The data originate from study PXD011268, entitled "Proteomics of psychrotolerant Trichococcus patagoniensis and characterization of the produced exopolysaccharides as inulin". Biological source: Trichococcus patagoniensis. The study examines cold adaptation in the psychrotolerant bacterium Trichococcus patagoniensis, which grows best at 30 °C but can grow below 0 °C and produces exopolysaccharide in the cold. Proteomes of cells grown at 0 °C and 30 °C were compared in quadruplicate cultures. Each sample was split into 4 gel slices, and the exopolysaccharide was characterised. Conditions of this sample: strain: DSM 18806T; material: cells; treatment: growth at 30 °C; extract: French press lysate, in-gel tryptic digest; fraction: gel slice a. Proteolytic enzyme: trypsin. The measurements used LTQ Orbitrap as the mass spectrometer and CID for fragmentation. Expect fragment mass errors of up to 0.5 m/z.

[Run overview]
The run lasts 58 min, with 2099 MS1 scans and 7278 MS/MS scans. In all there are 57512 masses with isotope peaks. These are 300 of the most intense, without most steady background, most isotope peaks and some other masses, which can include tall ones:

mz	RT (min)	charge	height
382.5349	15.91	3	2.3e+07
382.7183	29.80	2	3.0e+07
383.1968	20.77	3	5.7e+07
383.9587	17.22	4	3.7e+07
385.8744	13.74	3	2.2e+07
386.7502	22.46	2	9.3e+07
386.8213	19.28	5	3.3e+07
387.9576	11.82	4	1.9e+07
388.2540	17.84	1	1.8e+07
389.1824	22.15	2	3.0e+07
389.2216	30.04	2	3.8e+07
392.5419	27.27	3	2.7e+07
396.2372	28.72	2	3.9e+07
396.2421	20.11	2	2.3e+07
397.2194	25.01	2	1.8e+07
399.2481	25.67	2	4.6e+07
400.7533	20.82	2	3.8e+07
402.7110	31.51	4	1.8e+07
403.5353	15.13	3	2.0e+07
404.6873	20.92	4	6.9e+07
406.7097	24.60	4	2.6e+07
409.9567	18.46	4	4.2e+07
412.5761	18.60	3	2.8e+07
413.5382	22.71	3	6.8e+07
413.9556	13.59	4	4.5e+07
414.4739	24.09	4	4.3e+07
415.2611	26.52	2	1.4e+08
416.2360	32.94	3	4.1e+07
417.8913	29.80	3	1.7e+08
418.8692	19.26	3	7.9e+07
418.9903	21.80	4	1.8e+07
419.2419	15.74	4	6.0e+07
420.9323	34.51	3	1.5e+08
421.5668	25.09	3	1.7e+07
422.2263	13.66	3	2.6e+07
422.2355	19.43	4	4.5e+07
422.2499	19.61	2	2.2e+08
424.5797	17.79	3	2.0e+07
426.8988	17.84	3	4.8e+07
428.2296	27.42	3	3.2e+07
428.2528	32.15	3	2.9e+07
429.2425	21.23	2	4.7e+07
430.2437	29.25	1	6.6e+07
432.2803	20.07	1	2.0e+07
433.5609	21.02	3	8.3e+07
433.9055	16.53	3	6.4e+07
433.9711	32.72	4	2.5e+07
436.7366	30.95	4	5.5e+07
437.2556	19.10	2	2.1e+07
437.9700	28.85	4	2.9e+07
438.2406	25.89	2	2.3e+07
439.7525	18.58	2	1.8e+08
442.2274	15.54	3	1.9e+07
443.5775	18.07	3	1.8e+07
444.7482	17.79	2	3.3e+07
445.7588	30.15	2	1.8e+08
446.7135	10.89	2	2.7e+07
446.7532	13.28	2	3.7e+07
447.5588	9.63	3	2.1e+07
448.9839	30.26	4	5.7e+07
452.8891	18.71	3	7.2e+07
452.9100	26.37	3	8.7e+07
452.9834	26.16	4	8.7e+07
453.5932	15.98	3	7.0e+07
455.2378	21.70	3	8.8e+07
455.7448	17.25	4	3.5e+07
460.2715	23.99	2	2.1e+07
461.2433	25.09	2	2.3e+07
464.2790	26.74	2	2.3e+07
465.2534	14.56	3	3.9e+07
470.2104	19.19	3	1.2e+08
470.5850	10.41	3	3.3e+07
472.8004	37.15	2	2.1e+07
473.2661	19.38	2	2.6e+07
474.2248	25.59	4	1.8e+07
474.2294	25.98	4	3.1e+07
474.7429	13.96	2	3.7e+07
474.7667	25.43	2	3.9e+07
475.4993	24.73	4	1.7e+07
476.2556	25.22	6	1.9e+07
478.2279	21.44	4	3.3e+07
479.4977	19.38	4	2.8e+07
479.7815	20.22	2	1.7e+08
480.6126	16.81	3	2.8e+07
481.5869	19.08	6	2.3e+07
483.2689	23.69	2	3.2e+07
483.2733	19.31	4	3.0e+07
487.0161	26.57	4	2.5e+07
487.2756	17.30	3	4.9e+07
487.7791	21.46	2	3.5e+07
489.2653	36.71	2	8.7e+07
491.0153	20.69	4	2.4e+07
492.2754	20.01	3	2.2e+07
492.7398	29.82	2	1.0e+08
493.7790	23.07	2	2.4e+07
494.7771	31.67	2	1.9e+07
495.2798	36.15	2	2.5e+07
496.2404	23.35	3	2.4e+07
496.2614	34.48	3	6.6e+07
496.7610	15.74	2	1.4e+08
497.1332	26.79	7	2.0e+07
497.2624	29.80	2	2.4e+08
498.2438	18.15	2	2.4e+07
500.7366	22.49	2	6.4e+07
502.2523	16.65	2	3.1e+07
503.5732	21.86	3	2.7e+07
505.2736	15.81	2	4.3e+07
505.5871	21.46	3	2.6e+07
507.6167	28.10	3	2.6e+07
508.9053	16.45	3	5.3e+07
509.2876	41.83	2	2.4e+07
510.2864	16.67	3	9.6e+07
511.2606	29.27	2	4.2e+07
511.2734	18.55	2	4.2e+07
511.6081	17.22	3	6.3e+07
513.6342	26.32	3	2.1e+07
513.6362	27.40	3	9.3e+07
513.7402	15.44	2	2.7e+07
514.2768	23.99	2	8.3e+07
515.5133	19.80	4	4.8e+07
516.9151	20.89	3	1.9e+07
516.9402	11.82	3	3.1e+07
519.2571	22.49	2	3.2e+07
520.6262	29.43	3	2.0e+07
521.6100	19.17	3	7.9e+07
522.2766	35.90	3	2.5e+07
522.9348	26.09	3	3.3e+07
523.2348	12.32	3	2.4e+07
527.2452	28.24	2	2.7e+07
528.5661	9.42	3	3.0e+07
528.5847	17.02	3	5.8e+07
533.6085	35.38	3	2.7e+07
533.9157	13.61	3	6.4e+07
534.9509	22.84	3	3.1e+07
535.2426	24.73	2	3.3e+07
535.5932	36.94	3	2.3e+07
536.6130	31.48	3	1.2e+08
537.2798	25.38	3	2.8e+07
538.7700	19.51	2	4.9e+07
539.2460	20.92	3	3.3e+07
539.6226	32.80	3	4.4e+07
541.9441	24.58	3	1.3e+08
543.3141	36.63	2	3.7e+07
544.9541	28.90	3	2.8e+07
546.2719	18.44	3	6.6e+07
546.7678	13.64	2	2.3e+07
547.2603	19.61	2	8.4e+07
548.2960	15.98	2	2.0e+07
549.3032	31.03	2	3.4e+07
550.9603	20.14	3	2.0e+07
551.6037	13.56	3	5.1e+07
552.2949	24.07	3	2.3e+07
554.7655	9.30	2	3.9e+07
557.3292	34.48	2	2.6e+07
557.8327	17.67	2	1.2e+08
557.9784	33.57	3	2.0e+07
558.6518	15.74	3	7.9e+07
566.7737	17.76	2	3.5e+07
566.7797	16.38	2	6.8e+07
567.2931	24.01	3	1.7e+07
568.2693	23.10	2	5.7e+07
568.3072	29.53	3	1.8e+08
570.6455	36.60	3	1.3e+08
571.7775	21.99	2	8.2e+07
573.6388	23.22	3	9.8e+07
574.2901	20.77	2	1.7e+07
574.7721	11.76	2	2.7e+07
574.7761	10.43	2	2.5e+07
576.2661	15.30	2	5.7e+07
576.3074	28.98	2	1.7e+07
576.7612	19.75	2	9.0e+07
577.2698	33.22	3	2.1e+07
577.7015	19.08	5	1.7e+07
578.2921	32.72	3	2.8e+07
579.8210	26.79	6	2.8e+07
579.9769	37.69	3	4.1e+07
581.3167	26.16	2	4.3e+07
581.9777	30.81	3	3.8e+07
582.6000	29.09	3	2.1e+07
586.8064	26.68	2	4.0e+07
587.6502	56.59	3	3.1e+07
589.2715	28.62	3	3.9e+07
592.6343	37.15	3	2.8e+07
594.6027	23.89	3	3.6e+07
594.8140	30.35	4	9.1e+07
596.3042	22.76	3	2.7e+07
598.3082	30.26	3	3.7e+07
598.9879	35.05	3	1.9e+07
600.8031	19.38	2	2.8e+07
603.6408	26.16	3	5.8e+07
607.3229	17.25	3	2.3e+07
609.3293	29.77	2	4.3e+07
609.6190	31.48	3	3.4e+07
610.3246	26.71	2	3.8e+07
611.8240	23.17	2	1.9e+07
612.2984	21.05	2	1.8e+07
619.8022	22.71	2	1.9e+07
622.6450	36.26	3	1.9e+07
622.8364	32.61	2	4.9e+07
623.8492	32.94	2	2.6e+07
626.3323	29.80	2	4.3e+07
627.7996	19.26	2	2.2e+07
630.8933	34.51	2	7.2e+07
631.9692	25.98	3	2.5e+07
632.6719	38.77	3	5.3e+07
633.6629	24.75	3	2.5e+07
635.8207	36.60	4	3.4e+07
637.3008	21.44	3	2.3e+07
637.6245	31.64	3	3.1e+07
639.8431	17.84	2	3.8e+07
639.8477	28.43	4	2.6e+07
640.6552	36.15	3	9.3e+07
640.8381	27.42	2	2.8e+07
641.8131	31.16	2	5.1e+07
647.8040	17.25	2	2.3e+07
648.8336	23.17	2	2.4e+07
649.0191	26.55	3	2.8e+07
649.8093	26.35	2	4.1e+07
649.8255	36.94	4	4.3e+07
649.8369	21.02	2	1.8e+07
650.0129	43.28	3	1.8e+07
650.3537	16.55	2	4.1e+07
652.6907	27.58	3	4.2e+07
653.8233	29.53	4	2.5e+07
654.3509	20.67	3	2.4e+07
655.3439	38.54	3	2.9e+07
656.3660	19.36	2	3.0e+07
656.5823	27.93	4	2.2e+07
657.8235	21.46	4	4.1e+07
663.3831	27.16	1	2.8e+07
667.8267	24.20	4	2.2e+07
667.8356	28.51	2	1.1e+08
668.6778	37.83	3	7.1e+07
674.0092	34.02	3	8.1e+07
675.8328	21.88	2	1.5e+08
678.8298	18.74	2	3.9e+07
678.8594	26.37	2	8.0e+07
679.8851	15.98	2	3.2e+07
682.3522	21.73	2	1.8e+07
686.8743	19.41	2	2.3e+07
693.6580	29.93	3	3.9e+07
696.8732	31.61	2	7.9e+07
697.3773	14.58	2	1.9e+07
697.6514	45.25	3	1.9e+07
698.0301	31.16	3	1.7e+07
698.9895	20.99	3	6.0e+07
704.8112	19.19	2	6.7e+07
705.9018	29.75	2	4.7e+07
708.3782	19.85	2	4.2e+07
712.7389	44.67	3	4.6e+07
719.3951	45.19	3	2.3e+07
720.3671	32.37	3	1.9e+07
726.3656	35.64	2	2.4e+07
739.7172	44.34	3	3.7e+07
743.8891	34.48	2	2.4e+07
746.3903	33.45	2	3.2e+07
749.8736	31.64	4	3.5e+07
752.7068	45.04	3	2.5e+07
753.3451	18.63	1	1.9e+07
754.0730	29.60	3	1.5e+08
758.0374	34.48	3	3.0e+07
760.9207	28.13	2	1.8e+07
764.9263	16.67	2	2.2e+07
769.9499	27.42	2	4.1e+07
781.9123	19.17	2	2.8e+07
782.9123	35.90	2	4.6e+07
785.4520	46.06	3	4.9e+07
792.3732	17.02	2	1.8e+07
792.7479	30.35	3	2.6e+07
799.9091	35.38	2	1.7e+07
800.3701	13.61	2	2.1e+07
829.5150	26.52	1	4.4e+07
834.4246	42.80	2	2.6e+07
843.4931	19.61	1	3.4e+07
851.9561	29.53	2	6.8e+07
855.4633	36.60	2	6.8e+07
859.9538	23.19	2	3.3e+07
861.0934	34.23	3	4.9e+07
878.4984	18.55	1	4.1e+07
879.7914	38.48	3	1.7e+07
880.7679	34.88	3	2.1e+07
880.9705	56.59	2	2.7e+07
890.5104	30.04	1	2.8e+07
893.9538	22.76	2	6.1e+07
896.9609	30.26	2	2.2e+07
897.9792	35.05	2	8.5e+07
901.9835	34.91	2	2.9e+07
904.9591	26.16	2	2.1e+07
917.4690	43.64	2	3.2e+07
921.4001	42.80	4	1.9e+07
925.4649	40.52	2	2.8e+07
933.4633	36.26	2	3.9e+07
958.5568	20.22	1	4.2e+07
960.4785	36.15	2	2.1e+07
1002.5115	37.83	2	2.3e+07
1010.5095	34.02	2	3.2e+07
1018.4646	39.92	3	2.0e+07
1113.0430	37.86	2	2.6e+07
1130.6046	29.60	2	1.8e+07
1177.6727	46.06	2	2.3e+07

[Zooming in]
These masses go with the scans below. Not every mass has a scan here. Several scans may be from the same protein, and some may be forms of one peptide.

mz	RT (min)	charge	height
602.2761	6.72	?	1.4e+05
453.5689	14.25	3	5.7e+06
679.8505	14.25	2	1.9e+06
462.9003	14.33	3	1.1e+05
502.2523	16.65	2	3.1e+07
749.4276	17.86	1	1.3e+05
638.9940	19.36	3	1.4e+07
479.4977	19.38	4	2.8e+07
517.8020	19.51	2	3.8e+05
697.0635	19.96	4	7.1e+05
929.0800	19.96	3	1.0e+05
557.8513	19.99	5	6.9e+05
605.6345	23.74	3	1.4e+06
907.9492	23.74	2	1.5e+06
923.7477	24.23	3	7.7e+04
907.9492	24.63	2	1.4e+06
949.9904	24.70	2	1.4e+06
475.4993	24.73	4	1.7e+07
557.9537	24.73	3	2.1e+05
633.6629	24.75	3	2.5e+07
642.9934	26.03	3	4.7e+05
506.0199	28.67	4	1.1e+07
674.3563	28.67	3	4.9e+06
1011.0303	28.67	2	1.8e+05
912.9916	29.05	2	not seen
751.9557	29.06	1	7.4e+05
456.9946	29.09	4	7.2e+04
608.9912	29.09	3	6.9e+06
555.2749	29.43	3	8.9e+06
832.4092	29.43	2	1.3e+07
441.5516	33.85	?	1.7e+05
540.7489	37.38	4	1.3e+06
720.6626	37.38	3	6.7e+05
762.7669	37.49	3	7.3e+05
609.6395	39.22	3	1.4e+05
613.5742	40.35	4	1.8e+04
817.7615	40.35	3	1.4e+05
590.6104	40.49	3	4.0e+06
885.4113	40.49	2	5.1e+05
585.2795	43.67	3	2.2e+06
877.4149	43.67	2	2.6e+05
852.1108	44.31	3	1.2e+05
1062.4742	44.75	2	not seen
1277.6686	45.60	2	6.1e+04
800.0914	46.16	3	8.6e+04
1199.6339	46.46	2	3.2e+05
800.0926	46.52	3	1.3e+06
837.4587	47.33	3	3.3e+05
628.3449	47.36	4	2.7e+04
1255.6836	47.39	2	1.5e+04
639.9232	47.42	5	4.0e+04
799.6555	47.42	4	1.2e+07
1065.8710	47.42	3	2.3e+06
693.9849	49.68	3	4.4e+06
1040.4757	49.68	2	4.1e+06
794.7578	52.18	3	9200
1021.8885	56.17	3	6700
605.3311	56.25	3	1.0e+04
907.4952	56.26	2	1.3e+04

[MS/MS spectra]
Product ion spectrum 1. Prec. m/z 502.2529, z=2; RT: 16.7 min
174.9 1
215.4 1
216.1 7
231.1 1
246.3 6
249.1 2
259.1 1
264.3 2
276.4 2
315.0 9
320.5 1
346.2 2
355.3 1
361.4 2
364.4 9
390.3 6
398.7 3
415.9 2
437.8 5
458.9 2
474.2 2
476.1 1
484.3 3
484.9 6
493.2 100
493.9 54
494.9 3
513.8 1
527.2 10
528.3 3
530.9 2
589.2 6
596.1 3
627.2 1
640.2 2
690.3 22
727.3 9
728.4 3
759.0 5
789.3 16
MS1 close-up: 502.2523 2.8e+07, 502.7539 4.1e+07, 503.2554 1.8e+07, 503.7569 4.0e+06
First choice: EFSLHNTR, 99%
Fragment annotation:
m/z 249.1: a2
m/z 264.3: y4++
m/z 276.4: y2
m/z 364.4: b3 or y6++
m/z 390.3: y3
m/z 437.8: y7++
m/z 493.2: p-H2O++
m/z 527.2: y4
m/z 528.3: y4 isotope
m/z 727.3: y6

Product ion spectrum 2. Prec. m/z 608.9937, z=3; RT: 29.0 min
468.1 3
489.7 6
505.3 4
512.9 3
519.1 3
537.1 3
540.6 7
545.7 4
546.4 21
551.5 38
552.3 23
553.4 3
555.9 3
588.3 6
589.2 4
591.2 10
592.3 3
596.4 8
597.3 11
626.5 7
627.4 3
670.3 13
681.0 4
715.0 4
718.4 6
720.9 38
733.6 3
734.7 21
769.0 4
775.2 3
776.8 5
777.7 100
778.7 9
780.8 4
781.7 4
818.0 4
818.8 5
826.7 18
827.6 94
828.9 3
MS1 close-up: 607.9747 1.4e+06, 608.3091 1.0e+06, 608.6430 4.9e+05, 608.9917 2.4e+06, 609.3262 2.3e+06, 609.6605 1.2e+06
First choice: GITITSAATTAQWKGYR, 99%
Fragment annotation:
m/z 591.2: y10++
m/z 670.3: y12++
m/z 720.9: y13++
m/z 777.7: y14++

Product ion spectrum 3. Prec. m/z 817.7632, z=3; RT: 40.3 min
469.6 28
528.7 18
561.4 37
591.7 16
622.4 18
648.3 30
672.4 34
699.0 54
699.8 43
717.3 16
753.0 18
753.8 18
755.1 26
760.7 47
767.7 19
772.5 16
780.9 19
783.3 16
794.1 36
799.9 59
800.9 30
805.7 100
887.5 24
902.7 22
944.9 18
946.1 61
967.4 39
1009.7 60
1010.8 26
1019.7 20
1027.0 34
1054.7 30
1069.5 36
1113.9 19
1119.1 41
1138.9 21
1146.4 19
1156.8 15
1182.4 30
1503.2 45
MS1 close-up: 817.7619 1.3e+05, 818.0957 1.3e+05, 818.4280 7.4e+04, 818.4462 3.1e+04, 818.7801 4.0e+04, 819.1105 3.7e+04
First choice: LTFFRVYAGTLQSGSYVQNATK, 90%
Fragment annotation:
m/z 528.7: b9++
m/z 561.4: y5
m/z 591.7: y11++
m/z 699.0: y13++
m/z 753.8: y15-H2O++
m/z 887.5: b16-H2O++
m/z 946.1: b17++
m/z 967.4: y9
m/z 1054.7: y10
m/z 1119.1: y20++
m/z 1156.8: b10
m/z 1182.4: y11

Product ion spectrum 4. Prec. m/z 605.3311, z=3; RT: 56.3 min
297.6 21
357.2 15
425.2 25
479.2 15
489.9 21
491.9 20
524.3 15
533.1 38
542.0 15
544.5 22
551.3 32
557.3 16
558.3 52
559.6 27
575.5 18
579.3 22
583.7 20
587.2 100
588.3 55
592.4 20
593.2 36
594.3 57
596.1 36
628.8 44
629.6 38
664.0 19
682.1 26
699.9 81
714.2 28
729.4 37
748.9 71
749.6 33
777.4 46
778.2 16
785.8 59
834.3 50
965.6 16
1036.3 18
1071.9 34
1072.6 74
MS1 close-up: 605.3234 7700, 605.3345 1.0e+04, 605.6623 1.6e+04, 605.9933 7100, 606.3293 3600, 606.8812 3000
First choice: NEIPEVFAGDIAAAVGLK, 90%
Fragment annotation:
m/z 357.2: b3
m/z 479.2: b9++
m/z 558.3: y6
m/z 593.2: b11++
m/z 628.8: b12++
m/z 682.1: b6
m/z 699.9: b14++
m/z 729.4: y15++
m/z 749.6: b15++
m/z 785.8: y16++
m/z 834.3: b17++
m/z 1072.6: b10

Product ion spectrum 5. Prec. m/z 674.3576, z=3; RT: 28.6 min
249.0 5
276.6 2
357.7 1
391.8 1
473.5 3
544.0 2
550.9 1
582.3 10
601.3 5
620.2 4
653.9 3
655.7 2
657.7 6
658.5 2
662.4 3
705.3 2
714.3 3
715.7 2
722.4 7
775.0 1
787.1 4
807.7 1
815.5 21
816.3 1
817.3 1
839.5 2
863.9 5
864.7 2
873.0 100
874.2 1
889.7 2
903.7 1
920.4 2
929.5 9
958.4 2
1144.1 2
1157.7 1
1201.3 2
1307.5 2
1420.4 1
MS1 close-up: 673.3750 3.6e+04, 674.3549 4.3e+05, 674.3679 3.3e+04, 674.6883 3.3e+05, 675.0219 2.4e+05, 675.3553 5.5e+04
First choice: YLDGEEITKEELKQGIR, 99%
Fragment annotation:
m/z 249.0: a2
m/z 473.5: y4
m/z 544.0: y14+++
m/z 582.3: y15+++
m/z 620.2: y16+++
m/z 657.7: y11++
m/z 714.3: y6
m/z 722.4: y12++
m/z 787.1: y13++
m/z 815.5: y14++
m/z 863.9: y15-H2O++
m/z 873.0: y15++
m/z 929.5: y16++
m/z 1307.5: b11

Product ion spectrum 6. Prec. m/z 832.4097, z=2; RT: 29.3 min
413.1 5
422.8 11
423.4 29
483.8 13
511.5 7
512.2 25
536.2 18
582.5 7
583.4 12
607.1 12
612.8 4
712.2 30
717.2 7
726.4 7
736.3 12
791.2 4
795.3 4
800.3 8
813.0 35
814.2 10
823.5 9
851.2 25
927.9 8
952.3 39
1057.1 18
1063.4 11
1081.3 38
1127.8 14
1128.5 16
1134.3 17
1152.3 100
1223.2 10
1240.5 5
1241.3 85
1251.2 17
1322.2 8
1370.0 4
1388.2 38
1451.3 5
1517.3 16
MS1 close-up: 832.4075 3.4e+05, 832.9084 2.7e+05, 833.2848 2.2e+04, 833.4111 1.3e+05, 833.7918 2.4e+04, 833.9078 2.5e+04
First choice: LVEAVAETDEALM(+15.99)EK, 99%
Fragment annotation:
m/z 413.1: b4
m/z 422.8: y3
m/z 512.2: b5
m/z 536.2: y4
m/z 583.4: b6
m/z 607.1: y5
m/z 712.2: b7
m/z 717.2: y13-H2O++
m/z 726.4: y13++
m/z 736.3: y6
m/z 795.3: b8-H2O
m/z 813.0: b8
m/z 814.2: b8 isotope
m/z 823.5: p-H2O++
m/z 851.2: y7
m/z 952.3: y8
m/z 1057.1: b10
m/z 1081.3: y9
m/z 1128.5: b11
m/z 1134.3: y10-H2O
m/z 1152.3: y10
m/z 1241.3: b12
m/z 1251.2: y11
m/z 1322.2: y12
m/z 1388.2: b13
m/z 1451.3: y13
m/z 1517.3: b14

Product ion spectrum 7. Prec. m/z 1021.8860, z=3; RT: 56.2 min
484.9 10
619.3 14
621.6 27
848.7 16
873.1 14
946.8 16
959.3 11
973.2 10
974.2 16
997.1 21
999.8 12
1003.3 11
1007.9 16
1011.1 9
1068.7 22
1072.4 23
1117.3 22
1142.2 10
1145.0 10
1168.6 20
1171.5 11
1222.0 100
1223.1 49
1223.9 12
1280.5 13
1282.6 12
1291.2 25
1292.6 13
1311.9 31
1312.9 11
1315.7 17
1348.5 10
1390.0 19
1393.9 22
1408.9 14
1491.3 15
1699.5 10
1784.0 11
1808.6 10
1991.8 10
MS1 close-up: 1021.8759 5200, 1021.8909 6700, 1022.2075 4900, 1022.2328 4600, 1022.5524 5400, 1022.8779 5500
First choice: LNANAHPIQLPIGSEDTFKGIIDLVEMK, 90%
Fragment annotation:
m/z 619.3: y5
m/z 959.3: b9
m/z 973.2: b27+++
m/z 1072.4: b10
m/z 1117.3: y20++
m/z 1222.0: y22++
m/z 1282.6: b12
m/z 1292.6: y11
m/z 1393.9: b26++ or y12
m/z 1991.8: y18

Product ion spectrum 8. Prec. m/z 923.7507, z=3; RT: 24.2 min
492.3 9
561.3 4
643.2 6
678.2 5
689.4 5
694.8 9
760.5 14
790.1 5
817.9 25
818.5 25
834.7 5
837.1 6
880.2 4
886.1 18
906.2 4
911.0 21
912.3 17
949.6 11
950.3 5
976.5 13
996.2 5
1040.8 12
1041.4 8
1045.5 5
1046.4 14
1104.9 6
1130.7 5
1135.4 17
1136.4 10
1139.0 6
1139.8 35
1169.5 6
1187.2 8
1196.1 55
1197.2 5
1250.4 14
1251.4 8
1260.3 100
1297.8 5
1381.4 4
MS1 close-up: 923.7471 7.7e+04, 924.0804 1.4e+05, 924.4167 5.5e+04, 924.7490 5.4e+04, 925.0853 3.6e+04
First choice: IHKIGETHEGASQMDWMEQEQER, 99%
Fragment annotation:
m/z 492.3: b4
m/z 561.3: y4
m/z 678.2: b6
m/z 689.4: y5
m/z 694.8: b13++
m/z 760.5: b14++
m/z 817.9: b15++
m/z 818.5: y6
m/z 886.1: y22+++
m/z 911.0: b16++
m/z 949.6: y7
m/z 976.5: b17++
m/z 996.2: y16++
m/z 1040.8: b18++
m/z 1045.5: b9
m/z 1046.4: y17++
m/z 1104.9: b19++
m/z 1135.4: y8
m/z 1136.4: y8 isotope
m/z 1139.8: y19++
m/z 1169.5: b20++
m/z 1187.2: y20-H2O++
m/z 1196.1: y20++
m/z 1250.4: y9
m/z 1251.4: y9 isotope
m/z 1260.3: y21++
m/z 1381.4: y10

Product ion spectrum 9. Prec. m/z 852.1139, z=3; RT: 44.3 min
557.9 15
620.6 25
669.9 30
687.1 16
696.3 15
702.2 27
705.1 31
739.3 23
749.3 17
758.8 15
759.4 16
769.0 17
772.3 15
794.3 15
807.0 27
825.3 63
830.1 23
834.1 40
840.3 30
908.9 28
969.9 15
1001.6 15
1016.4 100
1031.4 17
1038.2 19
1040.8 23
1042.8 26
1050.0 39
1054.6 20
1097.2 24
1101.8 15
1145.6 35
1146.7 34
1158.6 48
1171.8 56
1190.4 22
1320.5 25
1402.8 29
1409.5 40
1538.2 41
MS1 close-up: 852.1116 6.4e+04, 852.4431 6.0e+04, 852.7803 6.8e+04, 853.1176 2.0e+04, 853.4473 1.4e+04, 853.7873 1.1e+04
First choice: VLDGAVALLDAQSGVEPQTETVWR, 90%
Fragment annotation:
m/z 696.3: b15-H2O++
m/z 705.1: b15++
m/z 739.3: b8
m/z 758.8: y13++
m/z 794.3: y14++
m/z 908.9: y16++
m/z 1016.4: y8
m/z 1050.0: y19++
m/z 1145.6: y9
m/z 1171.8: y22++
m/z 1190.4: b23++
m/z 1409.5: b15

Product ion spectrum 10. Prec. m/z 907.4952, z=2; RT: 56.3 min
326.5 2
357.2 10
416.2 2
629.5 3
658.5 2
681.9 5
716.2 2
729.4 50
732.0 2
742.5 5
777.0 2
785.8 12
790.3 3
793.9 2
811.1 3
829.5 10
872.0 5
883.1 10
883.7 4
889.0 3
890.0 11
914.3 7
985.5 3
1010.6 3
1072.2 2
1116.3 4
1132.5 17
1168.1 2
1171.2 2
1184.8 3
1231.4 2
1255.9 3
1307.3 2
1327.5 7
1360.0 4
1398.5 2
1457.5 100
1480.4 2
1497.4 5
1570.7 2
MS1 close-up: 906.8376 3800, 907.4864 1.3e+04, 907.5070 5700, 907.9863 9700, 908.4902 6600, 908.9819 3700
Same neutral mass as scan 4, at another charge and at about the same time. Recurring here: scan 4's b3, y15++ and y16++.
First choice: NEIPEVFAGDIAAAVGLK, 99%
Fragment annotation:
m/z 357.2: b3
m/z 416.2: y4
m/z 629.5: y7
m/z 729.4: y15++
m/z 742.5: y8
m/z 777.0: y16-H2O++
m/z 785.8: y16++
m/z 811.1: b7-H2O
m/z 829.5: b7
m/z 883.1: b8-NH3
m/z 914.3: y10
m/z 985.5: y11
m/z 1132.5: y12
m/z 1327.5: b13
m/z 1398.5: b14
m/z 1457.5: y15
m/z 1480.4: b15-NH3
m/z 1497.4: b15

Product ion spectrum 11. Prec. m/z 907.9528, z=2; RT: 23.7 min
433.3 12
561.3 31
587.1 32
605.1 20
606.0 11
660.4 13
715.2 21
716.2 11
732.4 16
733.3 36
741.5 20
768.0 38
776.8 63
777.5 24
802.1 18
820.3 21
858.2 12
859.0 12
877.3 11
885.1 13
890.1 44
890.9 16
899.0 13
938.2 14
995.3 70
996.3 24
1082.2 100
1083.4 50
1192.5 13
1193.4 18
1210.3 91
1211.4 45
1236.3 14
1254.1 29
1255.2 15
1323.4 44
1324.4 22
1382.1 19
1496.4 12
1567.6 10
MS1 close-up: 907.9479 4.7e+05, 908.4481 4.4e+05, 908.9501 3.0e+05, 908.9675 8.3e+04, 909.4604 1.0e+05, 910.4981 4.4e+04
First choice: VYAGTLQSGS(+27.99)YVQNATK, 85%
Fragment annotation:
m/z 433.3: y4
m/z 561.3: y5
m/z 587.1: b6-H2O
m/z 605.1: b6
m/z 660.4: y6
m/z 715.2: b7-H2O
m/z 733.3: b7
m/z 741.5: y14++
m/z 776.8: y15++
m/z 820.3: b8
m/z 858.2: y16++
m/z 877.3: b9
m/z 899.0: p-H2O++
m/z 938.2: y8
m/z 995.3: y9
m/z 996.3: y9 isotope
m/z 1082.2: y10
m/z 1083.4: y10 isotope
m/z 1193.4: y11-NH3
m/z 1210.3: y11
m/z 1211.4: y11 isotope
m/z 1236.3: b12-H2O
m/z 1323.4: y12
m/z 1324.4: y12 isotope
m/z 1496.4: b14
m/z 1567.6: b15

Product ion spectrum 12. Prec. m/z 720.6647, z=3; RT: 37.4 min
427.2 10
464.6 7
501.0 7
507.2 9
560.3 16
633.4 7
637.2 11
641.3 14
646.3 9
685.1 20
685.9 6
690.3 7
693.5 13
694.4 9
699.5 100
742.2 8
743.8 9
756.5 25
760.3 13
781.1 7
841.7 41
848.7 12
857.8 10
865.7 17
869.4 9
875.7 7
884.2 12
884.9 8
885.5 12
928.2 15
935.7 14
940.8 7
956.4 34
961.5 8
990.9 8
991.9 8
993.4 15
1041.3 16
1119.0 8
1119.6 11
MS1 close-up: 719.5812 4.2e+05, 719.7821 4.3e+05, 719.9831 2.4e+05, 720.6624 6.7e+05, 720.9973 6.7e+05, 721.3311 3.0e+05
First choice: M(+15.99)DKM(+15.99)GADFLYSLDTLHDR, 99%
Fragment annotation:
m/z 427.2: y3
m/z 464.6: b8++
m/z 560.3: y9++
m/z 633.4: y16+++
m/z 637.2: b11-H2O++
m/z 641.3: y5
m/z 646.3: b11++
m/z 690.3: y11++
m/z 756.5: y6
m/z 760.3: b13++
m/z 781.1: b7
m/z 869.4: y7
m/z 885.5: y15++
m/z 928.2: b8
m/z 935.7: b16++
m/z 956.4: y8
m/z 993.4: b17++
m/z 1041.3: b9
m/z 1119.6: y9

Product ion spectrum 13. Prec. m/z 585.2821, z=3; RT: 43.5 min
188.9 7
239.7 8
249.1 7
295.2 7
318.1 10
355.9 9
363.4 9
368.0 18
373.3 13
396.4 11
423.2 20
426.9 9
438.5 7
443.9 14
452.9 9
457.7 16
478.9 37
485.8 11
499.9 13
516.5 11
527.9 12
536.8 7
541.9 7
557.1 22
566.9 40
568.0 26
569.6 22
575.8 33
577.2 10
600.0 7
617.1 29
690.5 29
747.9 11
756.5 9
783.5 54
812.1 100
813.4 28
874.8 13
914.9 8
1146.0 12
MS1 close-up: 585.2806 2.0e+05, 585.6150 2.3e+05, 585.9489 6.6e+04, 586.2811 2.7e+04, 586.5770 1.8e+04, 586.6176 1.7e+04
Against scan 12, this peptide measures about 406.15 Da lighter. Shared peaks include scan 12's y6 and y11++. Shifted by that mass, divided by the ion's charge: scan 12's b13++ to 557.1 (b10++ here).
First choice: MGADFLYSLDTLHDR, 99%
Fragment annotation:
m/z 188.9: b2
m/z 478.9: y8++
m/z 499.9: b9++
m/z 541.9: y14+++
m/z 557.1: b10++
m/z 617.1: y10++
m/z 690.5: y11++
m/z 747.9: y12++
m/z 756.5: y6
m/z 783.5: y13++
m/z 812.1: y14++

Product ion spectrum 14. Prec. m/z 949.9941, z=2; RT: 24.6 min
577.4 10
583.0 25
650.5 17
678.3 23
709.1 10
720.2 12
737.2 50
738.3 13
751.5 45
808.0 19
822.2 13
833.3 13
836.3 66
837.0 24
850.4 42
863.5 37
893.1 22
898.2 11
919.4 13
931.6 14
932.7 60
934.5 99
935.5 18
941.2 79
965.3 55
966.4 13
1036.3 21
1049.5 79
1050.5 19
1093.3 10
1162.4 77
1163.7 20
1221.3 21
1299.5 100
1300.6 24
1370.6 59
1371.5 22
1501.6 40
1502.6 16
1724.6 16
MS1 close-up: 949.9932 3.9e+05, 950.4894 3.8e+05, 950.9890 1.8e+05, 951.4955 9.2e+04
First choice: NIGIMAHIDAGKTTATER, 99%
Fragment annotation:
m/z 577.4: y5
m/z 583.0: b6-NH3
m/z 650.5: y12++
m/z 678.3: y6
m/z 709.1: a7
m/z 720.2: b7-NH3
m/z 737.2: b7
m/z 738.3: b7 isotope
m/z 751.5: y14++
m/z 808.0: y15++
m/z 822.2: a8
m/z 833.3: b8-NH3
m/z 836.3: y16++
m/z 850.4: b8
m/z 863.5: y8
m/z 893.1: y17++
m/z 934.5: y9
m/z 935.5: y9 isotope
m/z 941.2: p-H2O++
m/z 965.3: b9
m/z 966.4: b9 isotope
m/z 1036.3: b10
m/z 1049.5: y10
m/z 1050.5: y10 isotope
m/z 1093.3: b11
m/z 1162.4: y11
m/z 1221.3: b12
m/z 1299.5: y12
m/z 1300.6: y12 isotope
m/z 1370.6: y13
m/z 1371.5: y13 isotope
m/z 1501.6: y14
m/z 1502.6: y14 isotope
m/z 1724.6: b17

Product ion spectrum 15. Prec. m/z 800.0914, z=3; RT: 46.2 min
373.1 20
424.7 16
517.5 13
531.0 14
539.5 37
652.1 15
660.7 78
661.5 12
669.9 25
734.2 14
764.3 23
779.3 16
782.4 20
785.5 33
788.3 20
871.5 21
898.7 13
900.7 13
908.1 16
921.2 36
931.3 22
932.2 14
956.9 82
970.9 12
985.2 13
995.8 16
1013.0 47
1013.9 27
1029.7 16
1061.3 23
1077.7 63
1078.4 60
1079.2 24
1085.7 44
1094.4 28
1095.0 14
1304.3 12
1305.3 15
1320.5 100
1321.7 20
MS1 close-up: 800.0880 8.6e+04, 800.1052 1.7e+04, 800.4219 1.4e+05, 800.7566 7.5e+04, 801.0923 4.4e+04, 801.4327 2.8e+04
First choice: QVILESM(+15.99)NFPEPVIEVAIEPK, 99%
Fragment annotation:
m/z 373.1: y3
m/z 660.7: y12++
m/z 734.2: y13++
m/z 782.4: y14-H2O++
m/z 785.5: y7
m/z 921.2: b16++
m/z 931.3: b8
m/z 932.2: b8 isotope
m/z 956.9: b17++
m/z 1029.7: y18++
m/z 1061.3: b9-NH3
m/z 1078.4: b9
m/z 1079.2: b9 isotope
m/z 1085.7: y19++
m/z 1094.4: y10
m/z 1320.5: y12

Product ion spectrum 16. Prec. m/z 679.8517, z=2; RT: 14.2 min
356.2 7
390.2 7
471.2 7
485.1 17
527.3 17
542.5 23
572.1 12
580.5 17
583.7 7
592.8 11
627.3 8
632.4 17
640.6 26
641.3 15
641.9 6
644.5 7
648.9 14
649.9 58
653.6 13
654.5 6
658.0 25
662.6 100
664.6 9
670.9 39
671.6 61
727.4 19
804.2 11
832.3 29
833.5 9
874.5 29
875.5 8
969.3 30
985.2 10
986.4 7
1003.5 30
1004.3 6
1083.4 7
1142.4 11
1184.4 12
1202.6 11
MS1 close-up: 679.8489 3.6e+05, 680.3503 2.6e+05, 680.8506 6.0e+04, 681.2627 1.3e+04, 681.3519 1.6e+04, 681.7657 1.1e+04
Relative to scan 1, the neutral mass is about 355.20 Da heavier. The peaks in common include that scan's y3, y4 and y6.
First choice: AQREFSLHNTR, 99%
Fragment annotation:
m/z 356.2: b3
m/z 390.2: y3
m/z 485.1: b4
m/z 527.3: y4
m/z 542.5: b9++
m/z 580.5: y9++
m/z 592.8: b10++
m/z 632.4: b5
m/z 640.6: y5
m/z 644.5: y10++
m/z 670.9: p-H2O++
m/z 727.4: y6
m/z 832.3: b7
m/z 833.5: b7 isotope
m/z 874.5: y7
m/z 875.5: y7 isotope
m/z 969.3: b8
m/z 986.4: y8-NH3
m/z 1003.5: y8
m/z 1004.3: y8 isotope
m/z 1083.4: b9
m/z 1184.4: b10

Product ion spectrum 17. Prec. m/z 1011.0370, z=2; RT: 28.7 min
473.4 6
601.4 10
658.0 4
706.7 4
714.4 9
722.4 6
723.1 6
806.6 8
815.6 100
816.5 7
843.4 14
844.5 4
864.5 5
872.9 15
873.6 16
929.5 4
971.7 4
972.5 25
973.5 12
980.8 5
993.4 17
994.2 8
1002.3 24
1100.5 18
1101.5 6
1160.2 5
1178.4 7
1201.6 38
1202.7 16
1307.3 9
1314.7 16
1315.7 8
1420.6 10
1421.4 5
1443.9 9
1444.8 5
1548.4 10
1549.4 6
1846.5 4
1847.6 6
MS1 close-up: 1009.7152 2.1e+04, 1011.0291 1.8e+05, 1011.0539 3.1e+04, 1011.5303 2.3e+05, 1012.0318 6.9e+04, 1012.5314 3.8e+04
The same neutral mass as scan 5, at another charge and at about the same time. Shared peaks include scan 5's y4, y6, y11++, y12++, y14++, y15++ and y16++.
First choice: YLDGEEITKEELKQGIR, 99%
Fragment annotation:
m/z 473.4: y4
m/z 601.4: y5 or y10++
m/z 658.0: y11++
m/z 714.4: y6
m/z 722.4: y12++
m/z 806.6: y14-H2O++
m/z 815.6: y14++
m/z 843.4: y7
m/z 844.5: y7 isotope
m/z 872.9: y15++
m/z 929.5: y16++
m/z 972.5: y8
m/z 973.5: y8 isotope
m/z 1100.5: y9
m/z 1101.5: y9 isotope
m/z 1178.4: b10
m/z 1201.6: y10
m/z 1202.7: y10 isotope
m/z 1314.7: y11
m/z 1315.7: y11 isotope
m/z 1420.6: b12
m/z 1421.4: b12 isotope
m/z 1443.9: y12
m/z 1444.8: y12 isotope

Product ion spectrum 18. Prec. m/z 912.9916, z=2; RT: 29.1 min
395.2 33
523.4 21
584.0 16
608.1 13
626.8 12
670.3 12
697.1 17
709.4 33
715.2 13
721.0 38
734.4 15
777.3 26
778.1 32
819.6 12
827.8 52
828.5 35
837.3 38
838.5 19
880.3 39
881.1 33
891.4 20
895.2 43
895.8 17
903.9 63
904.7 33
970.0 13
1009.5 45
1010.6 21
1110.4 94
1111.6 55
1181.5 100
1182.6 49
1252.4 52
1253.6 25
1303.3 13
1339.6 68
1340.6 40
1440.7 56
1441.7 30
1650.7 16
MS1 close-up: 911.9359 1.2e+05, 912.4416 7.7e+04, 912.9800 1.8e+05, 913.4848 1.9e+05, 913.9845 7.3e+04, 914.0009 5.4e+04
The same neutral mass as scan 2, at another charge and at about the same time. Shared peaks include that scan's y12++, y13++ and y14++.
First choice: GITITSAATTAQWKGYR, 99%
Fragment annotation:
m/z 395.2: y3
m/z 523.4: y4
m/z 626.8: y11++
m/z 670.3: y12++
m/z 709.4: y5
m/z 715.2: b8
m/z 721.0: y13++
m/z 777.3: y14++
m/z 827.8: y15++
m/z 837.3: y6
m/z 891.4: y7-NH3
m/z 903.9: p-H2O++
m/z 1009.5: y8
m/z 1010.6: y8 isotope
m/z 1110.4: y9
m/z 1181.5: y10
m/z 1182.6: y10 isotope
m/z 1252.4: y11
m/z 1253.6: y11 isotope
m/z 1339.6: y12
m/z 1340.6: y12 isotope
m/z 1440.7: y13
m/z 1441.7: y13 isotope
m/z 1650.7: b16

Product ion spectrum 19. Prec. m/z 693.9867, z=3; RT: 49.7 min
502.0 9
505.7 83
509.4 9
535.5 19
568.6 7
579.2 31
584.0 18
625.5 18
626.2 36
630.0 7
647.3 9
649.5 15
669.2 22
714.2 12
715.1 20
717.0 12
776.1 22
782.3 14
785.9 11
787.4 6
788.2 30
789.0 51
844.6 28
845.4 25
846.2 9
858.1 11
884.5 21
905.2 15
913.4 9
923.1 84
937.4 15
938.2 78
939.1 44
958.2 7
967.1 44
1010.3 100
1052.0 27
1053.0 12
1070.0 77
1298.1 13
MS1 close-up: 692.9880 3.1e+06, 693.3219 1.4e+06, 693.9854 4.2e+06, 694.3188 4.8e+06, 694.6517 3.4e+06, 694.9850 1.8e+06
First choice: TATC(+57.02)NVEFFPMLC(+57.02)GSAFK, 90%
Fragment annotation:
m/z 505.7: y9++
m/z 535.5: b9++
m/z 579.2: y10++
m/z 584.0: b10++
m/z 630.0: b6-NH3
m/z 647.3: b6
m/z 649.5: b11++
m/z 669.2: y6
m/z 776.1: b7
m/z 782.3: y7
m/z 858.1: b15++
m/z 905.2: b8-H2O
m/z 913.4: y8
m/z 923.1: b8
m/z 958.2: b17-H2O++
m/z 967.1: b17++
m/z 1010.3: y9

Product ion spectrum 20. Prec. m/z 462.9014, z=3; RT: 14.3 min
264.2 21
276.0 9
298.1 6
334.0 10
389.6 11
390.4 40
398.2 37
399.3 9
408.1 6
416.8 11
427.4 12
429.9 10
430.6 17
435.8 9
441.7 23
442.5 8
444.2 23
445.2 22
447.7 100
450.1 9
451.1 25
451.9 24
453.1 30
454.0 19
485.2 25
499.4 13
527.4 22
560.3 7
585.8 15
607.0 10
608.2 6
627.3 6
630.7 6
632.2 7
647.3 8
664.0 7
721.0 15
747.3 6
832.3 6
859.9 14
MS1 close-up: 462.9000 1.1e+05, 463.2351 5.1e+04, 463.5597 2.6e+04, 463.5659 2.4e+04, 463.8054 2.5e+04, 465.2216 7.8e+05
Compared with scan 16, this peptide measures about 27.99 Da heavier. Recurring here: that scan's b4, b5, y3 and y4. Shifted by that mass, divided by the ion's charge: that scan's b10++ to 607.0.
First choice: AQREFS(+27.99)LHNTR, 90%
Fragment annotation:
m/z 264.2: y4++
m/z 276.0: y2
m/z 390.4: y3
m/z 430.6: b7++
m/z 485.2: b4
m/z 499.4: b8++
m/z 527.4: y4
m/z 607.0: b10++
m/z 632.2: b5
m/z 747.3: b6

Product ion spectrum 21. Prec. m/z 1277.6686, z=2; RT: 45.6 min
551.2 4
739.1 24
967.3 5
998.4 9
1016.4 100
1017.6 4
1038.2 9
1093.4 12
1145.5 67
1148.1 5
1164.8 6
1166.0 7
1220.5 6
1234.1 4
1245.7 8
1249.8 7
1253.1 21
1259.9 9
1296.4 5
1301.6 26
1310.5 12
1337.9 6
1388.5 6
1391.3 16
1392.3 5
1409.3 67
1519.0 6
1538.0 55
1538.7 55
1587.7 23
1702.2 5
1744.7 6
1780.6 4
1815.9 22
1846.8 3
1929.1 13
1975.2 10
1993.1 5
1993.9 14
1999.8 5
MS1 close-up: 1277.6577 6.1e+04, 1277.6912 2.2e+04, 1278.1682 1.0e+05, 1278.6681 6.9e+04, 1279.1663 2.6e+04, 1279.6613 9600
The same neutral mass as scan 9, in a different charge state. The peaks in common include that scan's b8, y8 and y9.
First choice: VLDGAVALLDAQSGVEPQTETVWR, 90%
Fragment annotation:
m/z 739.1: b8
m/z 967.3: b10
m/z 998.4: y8-H2O
m/z 1016.4: y8
m/z 1017.6: y8 isotope
m/z 1038.2: b11
m/z 1145.5: y9
m/z 1301.6: y11
m/z 1310.5: b14
m/z 1388.5: y12
m/z 1538.7: b16
m/z 1587.7: y14
m/z 1815.9: y16
m/z 1846.8: b19-H2O
m/z 1929.1: y17
m/z 1993.9: b20
m/z 1999.8: y18

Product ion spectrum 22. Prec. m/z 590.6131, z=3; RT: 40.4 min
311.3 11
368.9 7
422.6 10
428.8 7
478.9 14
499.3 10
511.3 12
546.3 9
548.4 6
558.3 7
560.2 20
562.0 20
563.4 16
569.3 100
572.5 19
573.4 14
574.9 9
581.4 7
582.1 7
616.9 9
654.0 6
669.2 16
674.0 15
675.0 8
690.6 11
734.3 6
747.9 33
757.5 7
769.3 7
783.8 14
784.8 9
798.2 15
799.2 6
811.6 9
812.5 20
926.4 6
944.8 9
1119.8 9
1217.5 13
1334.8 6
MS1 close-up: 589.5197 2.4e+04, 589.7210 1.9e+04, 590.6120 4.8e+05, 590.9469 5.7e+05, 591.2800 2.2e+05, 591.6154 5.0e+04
Relative to scan 13, the neutral mass is about 15.99 Da heavier. Shared peaks include scan 13's y8++, y10++, y11++, y12++, y13++ and y14++.
First choice: M(+15.99)GADFLYSLDTLHDR, 99%
Fragment annotation:
m/z 478.9: y8++
m/z 560.2: y9++
m/z 616.9: y10++
m/z 690.6: y11++
m/z 747.9: y12++
m/z 783.8: y13++
m/z 798.2: b14++
m/z 811.6: y14++

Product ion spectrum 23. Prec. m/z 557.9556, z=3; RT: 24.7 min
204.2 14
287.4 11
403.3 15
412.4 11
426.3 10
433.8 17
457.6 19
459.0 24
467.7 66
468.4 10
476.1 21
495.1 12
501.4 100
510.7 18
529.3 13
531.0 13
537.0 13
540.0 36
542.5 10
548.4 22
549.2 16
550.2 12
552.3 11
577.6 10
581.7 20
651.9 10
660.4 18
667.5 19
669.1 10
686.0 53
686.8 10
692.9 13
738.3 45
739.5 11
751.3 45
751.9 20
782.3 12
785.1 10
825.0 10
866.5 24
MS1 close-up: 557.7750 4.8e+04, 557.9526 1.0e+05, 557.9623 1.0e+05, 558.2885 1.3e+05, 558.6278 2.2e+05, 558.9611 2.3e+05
Relative to scan 14, this peptide measures about 227.13 Da lighter. The two peak together, so the shorter may have broken off the longer in the ion source. The peaks in common include scan 14's y14++. Shifted by that mass: that scan's b9 to 738.3 (b7 here), b11 to 866.5 (b9 here).
First choice: GIMAHIDAGKTTATER, 90%
Fragment annotation:
m/z 433.8: b9++
m/z 467.7: y9++
m/z 501.4: y14+++
m/z 548.4: b11++
m/z 552.3: p-H2O+++
m/z 660.4: y6-H2O
m/z 686.0: y13++
m/z 738.3: b7
m/z 739.5: b7 isotope
m/z 751.3: y14++
m/z 866.5: b9

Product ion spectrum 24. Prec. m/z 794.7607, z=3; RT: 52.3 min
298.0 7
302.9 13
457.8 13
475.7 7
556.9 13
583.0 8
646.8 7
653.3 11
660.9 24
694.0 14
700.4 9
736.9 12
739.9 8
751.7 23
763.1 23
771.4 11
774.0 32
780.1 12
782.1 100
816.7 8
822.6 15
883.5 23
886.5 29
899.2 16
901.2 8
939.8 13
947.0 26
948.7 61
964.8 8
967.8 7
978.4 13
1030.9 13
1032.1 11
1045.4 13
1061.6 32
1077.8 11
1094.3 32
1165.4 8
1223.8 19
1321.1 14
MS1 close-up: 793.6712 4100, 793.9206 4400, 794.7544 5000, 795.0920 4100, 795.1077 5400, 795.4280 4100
Relative to scan 15, this peptide measures about 15.99 Da lighter. Shared peaks include scan 15's y10 and y12++. Moved by the same mass, divided by the ion's charge: that scan's b17++ to 948.7, y19++ to 1077.8.
First choice: QVILESMNFPEPVIEVAIEPK, 90%
Fragment annotation:
m/z 583.0: b5
m/z 653.3: b6-NH3
m/z 660.9: y12++
m/z 948.7: b17++
m/z 964.8: y17++
m/z 1045.4: b9-NH3
m/z 1077.8: y19++
m/z 1094.3: y10
m/z 1223.8: y11

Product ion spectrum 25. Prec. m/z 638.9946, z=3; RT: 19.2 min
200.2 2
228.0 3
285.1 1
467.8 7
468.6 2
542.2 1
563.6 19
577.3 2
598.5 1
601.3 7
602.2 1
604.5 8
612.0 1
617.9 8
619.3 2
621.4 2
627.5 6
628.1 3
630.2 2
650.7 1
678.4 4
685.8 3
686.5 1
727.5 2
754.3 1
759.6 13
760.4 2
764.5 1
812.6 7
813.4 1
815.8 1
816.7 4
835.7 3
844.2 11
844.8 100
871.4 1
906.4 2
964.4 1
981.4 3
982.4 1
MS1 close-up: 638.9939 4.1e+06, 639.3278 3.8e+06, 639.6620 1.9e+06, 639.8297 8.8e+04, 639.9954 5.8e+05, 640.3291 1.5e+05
Against scan 14, the neutral mass is about 15.99 Da heavier. Recurring here: that scan's y6. Moved by the same mass, divided by the ion's charge: scan 14's b9 to 981.4, y14++ to 759.6, y16++ to 844.8.
First choice: NIGIM(+15.99)AHIDAGKTTATER, 99%
Fragment annotation:
m/z 200.2: a2
m/z 228.0: b2
m/z 467.8: y9++
m/z 563.6: y16+++
m/z 619.3: b12++
m/z 678.4: y6
m/z 685.8: y13++
m/z 759.6: y14++
m/z 844.8: y16++
m/z 981.4: b9
m/z 982.4: b9 isotope

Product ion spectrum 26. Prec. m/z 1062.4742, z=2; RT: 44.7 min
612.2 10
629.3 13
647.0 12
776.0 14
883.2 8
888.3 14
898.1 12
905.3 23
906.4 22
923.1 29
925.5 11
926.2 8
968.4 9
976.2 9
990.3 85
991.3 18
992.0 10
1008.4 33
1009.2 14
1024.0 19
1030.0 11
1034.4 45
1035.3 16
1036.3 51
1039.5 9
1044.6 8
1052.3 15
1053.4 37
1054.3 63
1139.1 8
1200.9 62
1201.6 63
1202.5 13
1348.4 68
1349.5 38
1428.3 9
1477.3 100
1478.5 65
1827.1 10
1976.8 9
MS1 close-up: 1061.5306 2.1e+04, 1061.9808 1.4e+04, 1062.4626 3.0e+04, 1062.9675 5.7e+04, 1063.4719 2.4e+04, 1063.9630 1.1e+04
First choice: TATC(+57.02)NVEFFPM(+15.99)LC(+57.02)GS(+27.99)AFK, 35%
Fragment annotation:
m/z 647.0: b6
m/z 776.0: b7
m/z 905.3: b8-H2O
m/z 923.1: b8
m/z 926.2: y15++
m/z 976.2: y16++
m/z 1052.3: b9-H2O
m/z 1053.4: p-H2O++
m/z 1054.3: y9
m/z 1201.6: y10
m/z 1202.5: y10 isotope
m/z 1348.4: y11
m/z 1349.5: y11 isotope
m/z 1477.3: y12

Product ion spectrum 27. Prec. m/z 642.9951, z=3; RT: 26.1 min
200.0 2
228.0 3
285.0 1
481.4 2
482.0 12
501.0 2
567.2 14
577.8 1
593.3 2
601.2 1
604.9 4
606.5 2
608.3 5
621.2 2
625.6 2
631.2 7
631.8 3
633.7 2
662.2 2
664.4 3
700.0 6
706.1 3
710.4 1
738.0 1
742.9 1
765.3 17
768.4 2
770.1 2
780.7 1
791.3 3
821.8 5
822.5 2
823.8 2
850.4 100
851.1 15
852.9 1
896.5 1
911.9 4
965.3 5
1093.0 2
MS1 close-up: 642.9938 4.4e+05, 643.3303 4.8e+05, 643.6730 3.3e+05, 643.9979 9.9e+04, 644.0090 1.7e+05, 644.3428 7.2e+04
First choice: NIGIMAHIDAGKTT(+27.99)ATER, 30%; alternatively NIGIMAHIDAGKTTAT(+27.99)ER, 30%; alternatively NIGIMAHIDAGKT(+27.99)TATER, 20%
Fragment annotation, taking the likeliest candidate:
m/z 200.0: a2
m/z 228.0: b2
m/z 285.0: b3
m/z 482.0: y9++
m/z 567.2: y16+++
m/z 604.9: y17+++
m/z 664.4: y12++
m/z 700.0: y13++
m/z 706.1: y6
m/z 765.3: y14++
m/z 821.8: y15++
m/z 850.4: y16++ or b8
m/z 965.3: b9

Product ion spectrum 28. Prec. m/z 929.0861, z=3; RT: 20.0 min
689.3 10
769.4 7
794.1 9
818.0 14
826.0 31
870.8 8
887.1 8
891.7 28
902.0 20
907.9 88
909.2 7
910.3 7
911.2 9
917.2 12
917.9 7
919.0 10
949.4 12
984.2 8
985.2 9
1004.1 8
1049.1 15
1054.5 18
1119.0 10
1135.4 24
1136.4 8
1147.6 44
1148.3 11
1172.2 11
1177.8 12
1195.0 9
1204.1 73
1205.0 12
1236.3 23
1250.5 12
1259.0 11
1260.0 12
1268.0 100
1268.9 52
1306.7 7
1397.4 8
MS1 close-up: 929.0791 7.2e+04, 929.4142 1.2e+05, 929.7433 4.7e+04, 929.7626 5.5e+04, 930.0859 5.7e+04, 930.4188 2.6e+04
Relative to scan 8, the neutral mass is about 16.01 Da heavier. Recurring here: that scan's y5, y7, y8 and y9. Moved by the same mass, divided by the ion's charge: that scan's b15++ to 826.0, b16++ to 919.0, b18++ to 1049.1, b20++ to 1177.8, y10 to 1397.4.
First choice: IHKIGETHEGASQM(+15.99)DWMEQEQER, 99%
Fragment annotation:
m/z 689.3: y5
m/z 826.0: b15++
m/z 870.8: y14++
m/z 919.0: b16++
m/z 949.4: y7
m/z 1004.1: y16++
m/z 1049.1: b18++
m/z 1054.5: y17++
m/z 1119.0: y18++
m/z 1135.4: y8
m/z 1136.4: y8 isotope
m/z 1147.6: y19++
m/z 1177.8: b20++
m/z 1195.0: y20-H2O++
m/z 1204.1: y20++
m/z 1250.5: y9
m/z 1259.0: y21-H2O++
m/z 1268.0: y21++
m/z 1397.4: y10

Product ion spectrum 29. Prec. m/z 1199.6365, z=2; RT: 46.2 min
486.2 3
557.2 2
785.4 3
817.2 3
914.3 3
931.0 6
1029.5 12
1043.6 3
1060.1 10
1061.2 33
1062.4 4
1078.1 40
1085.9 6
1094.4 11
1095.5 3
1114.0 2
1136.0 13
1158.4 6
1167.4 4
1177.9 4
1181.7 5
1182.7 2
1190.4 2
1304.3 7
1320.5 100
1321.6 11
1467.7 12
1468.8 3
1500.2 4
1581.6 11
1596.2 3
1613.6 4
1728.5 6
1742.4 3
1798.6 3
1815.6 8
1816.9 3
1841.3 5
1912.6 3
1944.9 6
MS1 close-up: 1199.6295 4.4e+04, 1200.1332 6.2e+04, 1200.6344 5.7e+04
Same neutral mass as scan 15, in a different charge state and at about the same time. The peaks in common include scan 15's b8, b9, y7, y10, y12, y18++ and y19++.
First choice: QVILESM(+15.99)NFPEPVIEVAIEPK, 99%
Fragment annotation:
m/z 486.2: y4
m/z 557.2: y5
m/z 785.4: y7
m/z 817.2: b7
m/z 914.3: b8-NH3
m/z 931.0: b8
m/z 1029.5: y18++
m/z 1060.1: b9-H2O
m/z 1061.2: b9-NH3
m/z 1062.4: b9-NH3 isotope
m/z 1078.1: b9
m/z 1085.9: y19++
m/z 1094.4: y10
m/z 1095.5: y10 isotope
m/z 1136.0: y20++
m/z 1158.4: b10-NH3
m/z 1190.4: p-H2O++
m/z 1304.3: b11
m/z 1320.5: y12
m/z 1321.6: y12 isotope
m/z 1467.7: y13
m/z 1468.8: y13 isotope
m/z 1500.2: b13
m/z 1581.6: y14
m/z 1613.6: b14
m/z 1728.5: y15
m/z 1742.4: b15
m/z 1798.6: y16-NH3
m/z 1815.6: y16
m/z 1912.6: b17

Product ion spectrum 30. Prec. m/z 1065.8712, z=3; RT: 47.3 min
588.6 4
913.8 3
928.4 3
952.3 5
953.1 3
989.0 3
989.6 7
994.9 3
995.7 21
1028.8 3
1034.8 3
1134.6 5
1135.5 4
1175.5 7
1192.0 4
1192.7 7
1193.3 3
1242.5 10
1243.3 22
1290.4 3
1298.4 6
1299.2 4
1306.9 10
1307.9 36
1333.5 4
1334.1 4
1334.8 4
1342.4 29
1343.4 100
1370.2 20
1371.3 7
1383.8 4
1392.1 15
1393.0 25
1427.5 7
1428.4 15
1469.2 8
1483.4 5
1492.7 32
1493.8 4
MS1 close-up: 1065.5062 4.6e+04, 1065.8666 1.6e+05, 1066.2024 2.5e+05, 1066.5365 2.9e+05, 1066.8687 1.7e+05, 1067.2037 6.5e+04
First choice: LVEAVAETDEALMEKYLDGEEITKEELK, 90%
Fragment annotation:
m/z 928.4: b9
m/z 952.3: y25+++
m/z 989.6: y8
m/z 1034.8: y17++
m/z 1134.6: y19++
m/z 1175.5: y10
m/z 1192.0: y20++
m/z 1242.5: y21++
m/z 1306.9: y22++
m/z 1342.4: y23++
m/z 1392.1: y24++
m/z 1492.7: y26++

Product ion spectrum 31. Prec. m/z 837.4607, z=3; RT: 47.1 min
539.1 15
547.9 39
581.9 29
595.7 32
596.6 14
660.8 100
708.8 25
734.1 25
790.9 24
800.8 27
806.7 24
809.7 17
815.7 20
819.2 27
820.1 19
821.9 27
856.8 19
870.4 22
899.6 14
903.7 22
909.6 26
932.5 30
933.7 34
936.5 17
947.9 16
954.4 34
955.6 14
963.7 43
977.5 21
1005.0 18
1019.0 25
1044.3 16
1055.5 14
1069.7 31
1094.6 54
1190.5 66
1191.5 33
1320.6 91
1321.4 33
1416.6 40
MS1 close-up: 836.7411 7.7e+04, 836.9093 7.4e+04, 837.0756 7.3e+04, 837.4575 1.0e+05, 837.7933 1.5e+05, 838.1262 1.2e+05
Relative to scan 29, the neutral mass is about 112.10 Da heavier. Shared peaks include that scan's y10 and y12. Moved by the same mass: scan 29's b9 to 1190.5 (b10 here), b11 to 1416.6 (b12 here).
First choice: KQVILESMNFPEPVIEVAIEPK, 90%
Fragment annotation:
m/z 539.1: y5-H2O
m/z 547.9: y10++
m/z 595.7: b10++
m/z 660.8: y12++
m/z 708.8: b12++
m/z 734.1: y13++
m/z 806.7: b14++
m/z 856.8: y15++
m/z 977.5: b17++
m/z 1069.7: b19++
m/z 1094.6: y10
m/z 1190.5: b10
m/z 1320.6: y12
m/z 1321.4: y12 isotope
m/z 1416.6: b12

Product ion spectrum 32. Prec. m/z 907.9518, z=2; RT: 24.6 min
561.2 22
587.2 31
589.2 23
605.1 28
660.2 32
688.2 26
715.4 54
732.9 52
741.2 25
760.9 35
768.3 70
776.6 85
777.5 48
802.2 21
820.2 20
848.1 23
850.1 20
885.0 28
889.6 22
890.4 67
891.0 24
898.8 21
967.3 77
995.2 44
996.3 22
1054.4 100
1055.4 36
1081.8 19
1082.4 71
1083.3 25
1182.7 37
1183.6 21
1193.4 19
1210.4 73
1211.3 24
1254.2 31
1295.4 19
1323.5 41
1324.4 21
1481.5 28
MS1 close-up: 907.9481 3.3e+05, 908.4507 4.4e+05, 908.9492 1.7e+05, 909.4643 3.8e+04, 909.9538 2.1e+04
Same precursor as scan 11. The peaks in common include that scan's y5, y6, y9, y10, y11, y12, y14++ and y15++.
First choice: VYAGTLQSGS(+27.99)YVQNATK, 55%; alternatively VYAGTLQS(+27.99)GSYVQNATK, 20%; alternatively VYAGTLQSGSYVQNAT(+27.99)K, 10%
Fragment annotation, taking the likeliest candidate:
m/z 561.2: y5
m/z 605.1: b6
m/z 660.2: y6
m/z 741.2: y14++
m/z 776.6: y15++
m/z 802.2: b8-H2O
m/z 820.2: b8
m/z 898.8: p-H2O++
m/z 995.2: y9
m/z 996.3: y9 isotope
m/z 1082.4: y10
m/z 1083.3: y10 isotope
m/z 1193.4: y11-NH3
m/z 1210.4: y11
m/z 1211.3: y11 isotope
m/z 1323.5: y12
m/z 1324.4: y12 isotope
m/z 1481.5: y14

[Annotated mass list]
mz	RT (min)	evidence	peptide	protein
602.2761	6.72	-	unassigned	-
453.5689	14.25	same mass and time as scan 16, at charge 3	AQREFSLHNTR	fusA
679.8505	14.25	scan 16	AQREFSLHNTR	fusA
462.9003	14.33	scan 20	AQREFS(+27.99)LHNTR	fusA
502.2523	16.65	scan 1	EFSLHNTR	fusA
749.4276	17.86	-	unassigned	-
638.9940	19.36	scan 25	NIGIM(+15.99)AHIDAGKTTATER	fusA
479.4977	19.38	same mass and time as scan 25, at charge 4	NIGIM(+15.99)AHIDAGKTTATER	fusA
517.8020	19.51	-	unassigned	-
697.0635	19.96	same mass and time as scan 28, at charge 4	IHKIGETHEGASQM(+15.99)DWMEQEQER	fusA
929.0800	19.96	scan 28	IHKIGETHEGASQM(+15.99)DWMEQEQER	fusA
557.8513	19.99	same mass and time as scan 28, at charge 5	IHKIGETHEGASQM(+15.99)DWMEQEQER	fusA
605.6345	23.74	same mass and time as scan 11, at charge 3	VYAGTLQSGS(+27.99)YVQNATK	fusA
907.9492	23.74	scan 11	VYAGTLQSGS(+27.99)YVQNATK	fusA
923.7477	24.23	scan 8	IHKIGETHEGASQMDWMEQEQER	fusA
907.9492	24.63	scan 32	VYAGTLQSGS(+27.99)YVQNATK (site uncertain)	fusA
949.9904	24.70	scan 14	NIGIMAHIDAGKTTATER	fusA
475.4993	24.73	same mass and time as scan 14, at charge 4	NIGIMAHIDAGKTTATER	fusA
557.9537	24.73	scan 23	GIMAHIDAGKTTATER	fusA
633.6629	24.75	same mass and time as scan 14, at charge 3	NIGIMAHIDAGKTTATER	fusA
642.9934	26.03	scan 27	NIGIMAHIDAGKTT(+27.99)ATER (site uncertain)	fusA
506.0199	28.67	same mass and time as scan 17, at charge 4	YLDGEEITKEELKQGIR	fusA
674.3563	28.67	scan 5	YLDGEEITKEELKQGIR	fusA
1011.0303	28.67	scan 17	YLDGEEITKEELKQGIR	fusA
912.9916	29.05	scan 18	GITITSAATTAQWKGYR	fusA
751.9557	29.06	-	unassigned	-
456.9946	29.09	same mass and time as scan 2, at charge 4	GITITSAATTAQWKGYR	fusA
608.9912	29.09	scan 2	GITITSAATTAQWKGYR	fusA
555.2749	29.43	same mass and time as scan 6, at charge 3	LVEAVAETDEALM(+15.99)EK	fusA
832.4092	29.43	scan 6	LVEAVAETDEALM(+15.99)EK	fusA
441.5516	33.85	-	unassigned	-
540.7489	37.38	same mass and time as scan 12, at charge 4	M(+15.99)DKM(+15.99)GADFLYSLDTLHDR	fusA
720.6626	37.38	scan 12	M(+15.99)DKM(+15.99)GADFLYSLDTLHDR	fusA
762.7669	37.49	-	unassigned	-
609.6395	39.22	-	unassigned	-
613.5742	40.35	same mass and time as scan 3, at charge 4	LTFFRVYAGTLQSGSYVQNATK	fusA
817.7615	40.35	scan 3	LTFFRVYAGTLQSGSYVQNATK	fusA
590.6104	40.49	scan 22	M(+15.99)GADFLYSLDTLHDR	fusA
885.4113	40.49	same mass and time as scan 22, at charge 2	M(+15.99)GADFLYSLDTLHDR	fusA
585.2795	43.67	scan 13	MGADFLYSLDTLHDR	fusA
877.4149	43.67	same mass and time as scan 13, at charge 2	MGADFLYSLDTLHDR	fusA
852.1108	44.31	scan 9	VLDGAVALLDAQSGVEPQTETVWR	fusA
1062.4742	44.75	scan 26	TATC(+57.02)NVEFFPM(+15.99)LC(+57.02)GS(+27.99)AFK (only a guess)	fusA, if the peptide is right
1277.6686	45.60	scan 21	VLDGAVALLDAQSGVEPQTETVWR	fusA
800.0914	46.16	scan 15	QVILESM(+15.99)NFPEPVIEVAIEPK	fusA
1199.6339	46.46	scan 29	QVILESM(+15.99)NFPEPVIEVAIEPK	fusA
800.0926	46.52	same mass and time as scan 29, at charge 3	QVILESM(+15.99)NFPEPVIEVAIEPK	fusA
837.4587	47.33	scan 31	KQVILESMNFPEPVIEVAIEPK	fusA
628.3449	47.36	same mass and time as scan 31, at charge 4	KQVILESMNFPEPVIEVAIEPK	fusA
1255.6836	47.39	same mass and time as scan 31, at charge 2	KQVILESMNFPEPVIEVAIEPK	fusA
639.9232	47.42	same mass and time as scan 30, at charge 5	LVEAVAETDEALMEKYLDGEEITKEELK	fusA
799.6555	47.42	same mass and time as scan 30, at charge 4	LVEAVAETDEALMEKYLDGEEITKEELK	fusA
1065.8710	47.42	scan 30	LVEAVAETDEALMEKYLDGEEITKEELK	fusA
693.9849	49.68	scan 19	TATC(+57.02)NVEFFPMLC(+57.02)GSAFK	fusA
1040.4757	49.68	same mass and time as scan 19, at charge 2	TATC(+57.02)NVEFFPMLC(+57.02)GSAFK	fusA
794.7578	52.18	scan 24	QVILESMNFPEPVIEVAIEPK	fusA
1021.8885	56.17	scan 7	LNANAHPIQLPIGSEDTFKGIIDLVEMK	fusA
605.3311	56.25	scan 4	NEIPEVFAGDIAAAVGLK	fusA
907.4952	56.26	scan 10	NEIPEVFAGDIAAAVGLK	fusA

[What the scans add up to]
- Scans 1, 2, 3, 4, 5, 6, 7, 8, 9, 10, 11, 12, 13, 14, 15, 16, 17, 18, 19, 20, 21, 22, 23, 24, 25, 27, 28, 29, 30, 31 and 32: 19 peptides of Elongation factor G (fusA, A0A2T5IP98). These scans cover residues 2-30, 38-77, 99-122, 138-183, 215-264, 325-346, 364-381 and 394-415 of its 696 residues. Scan 26 may belong here too.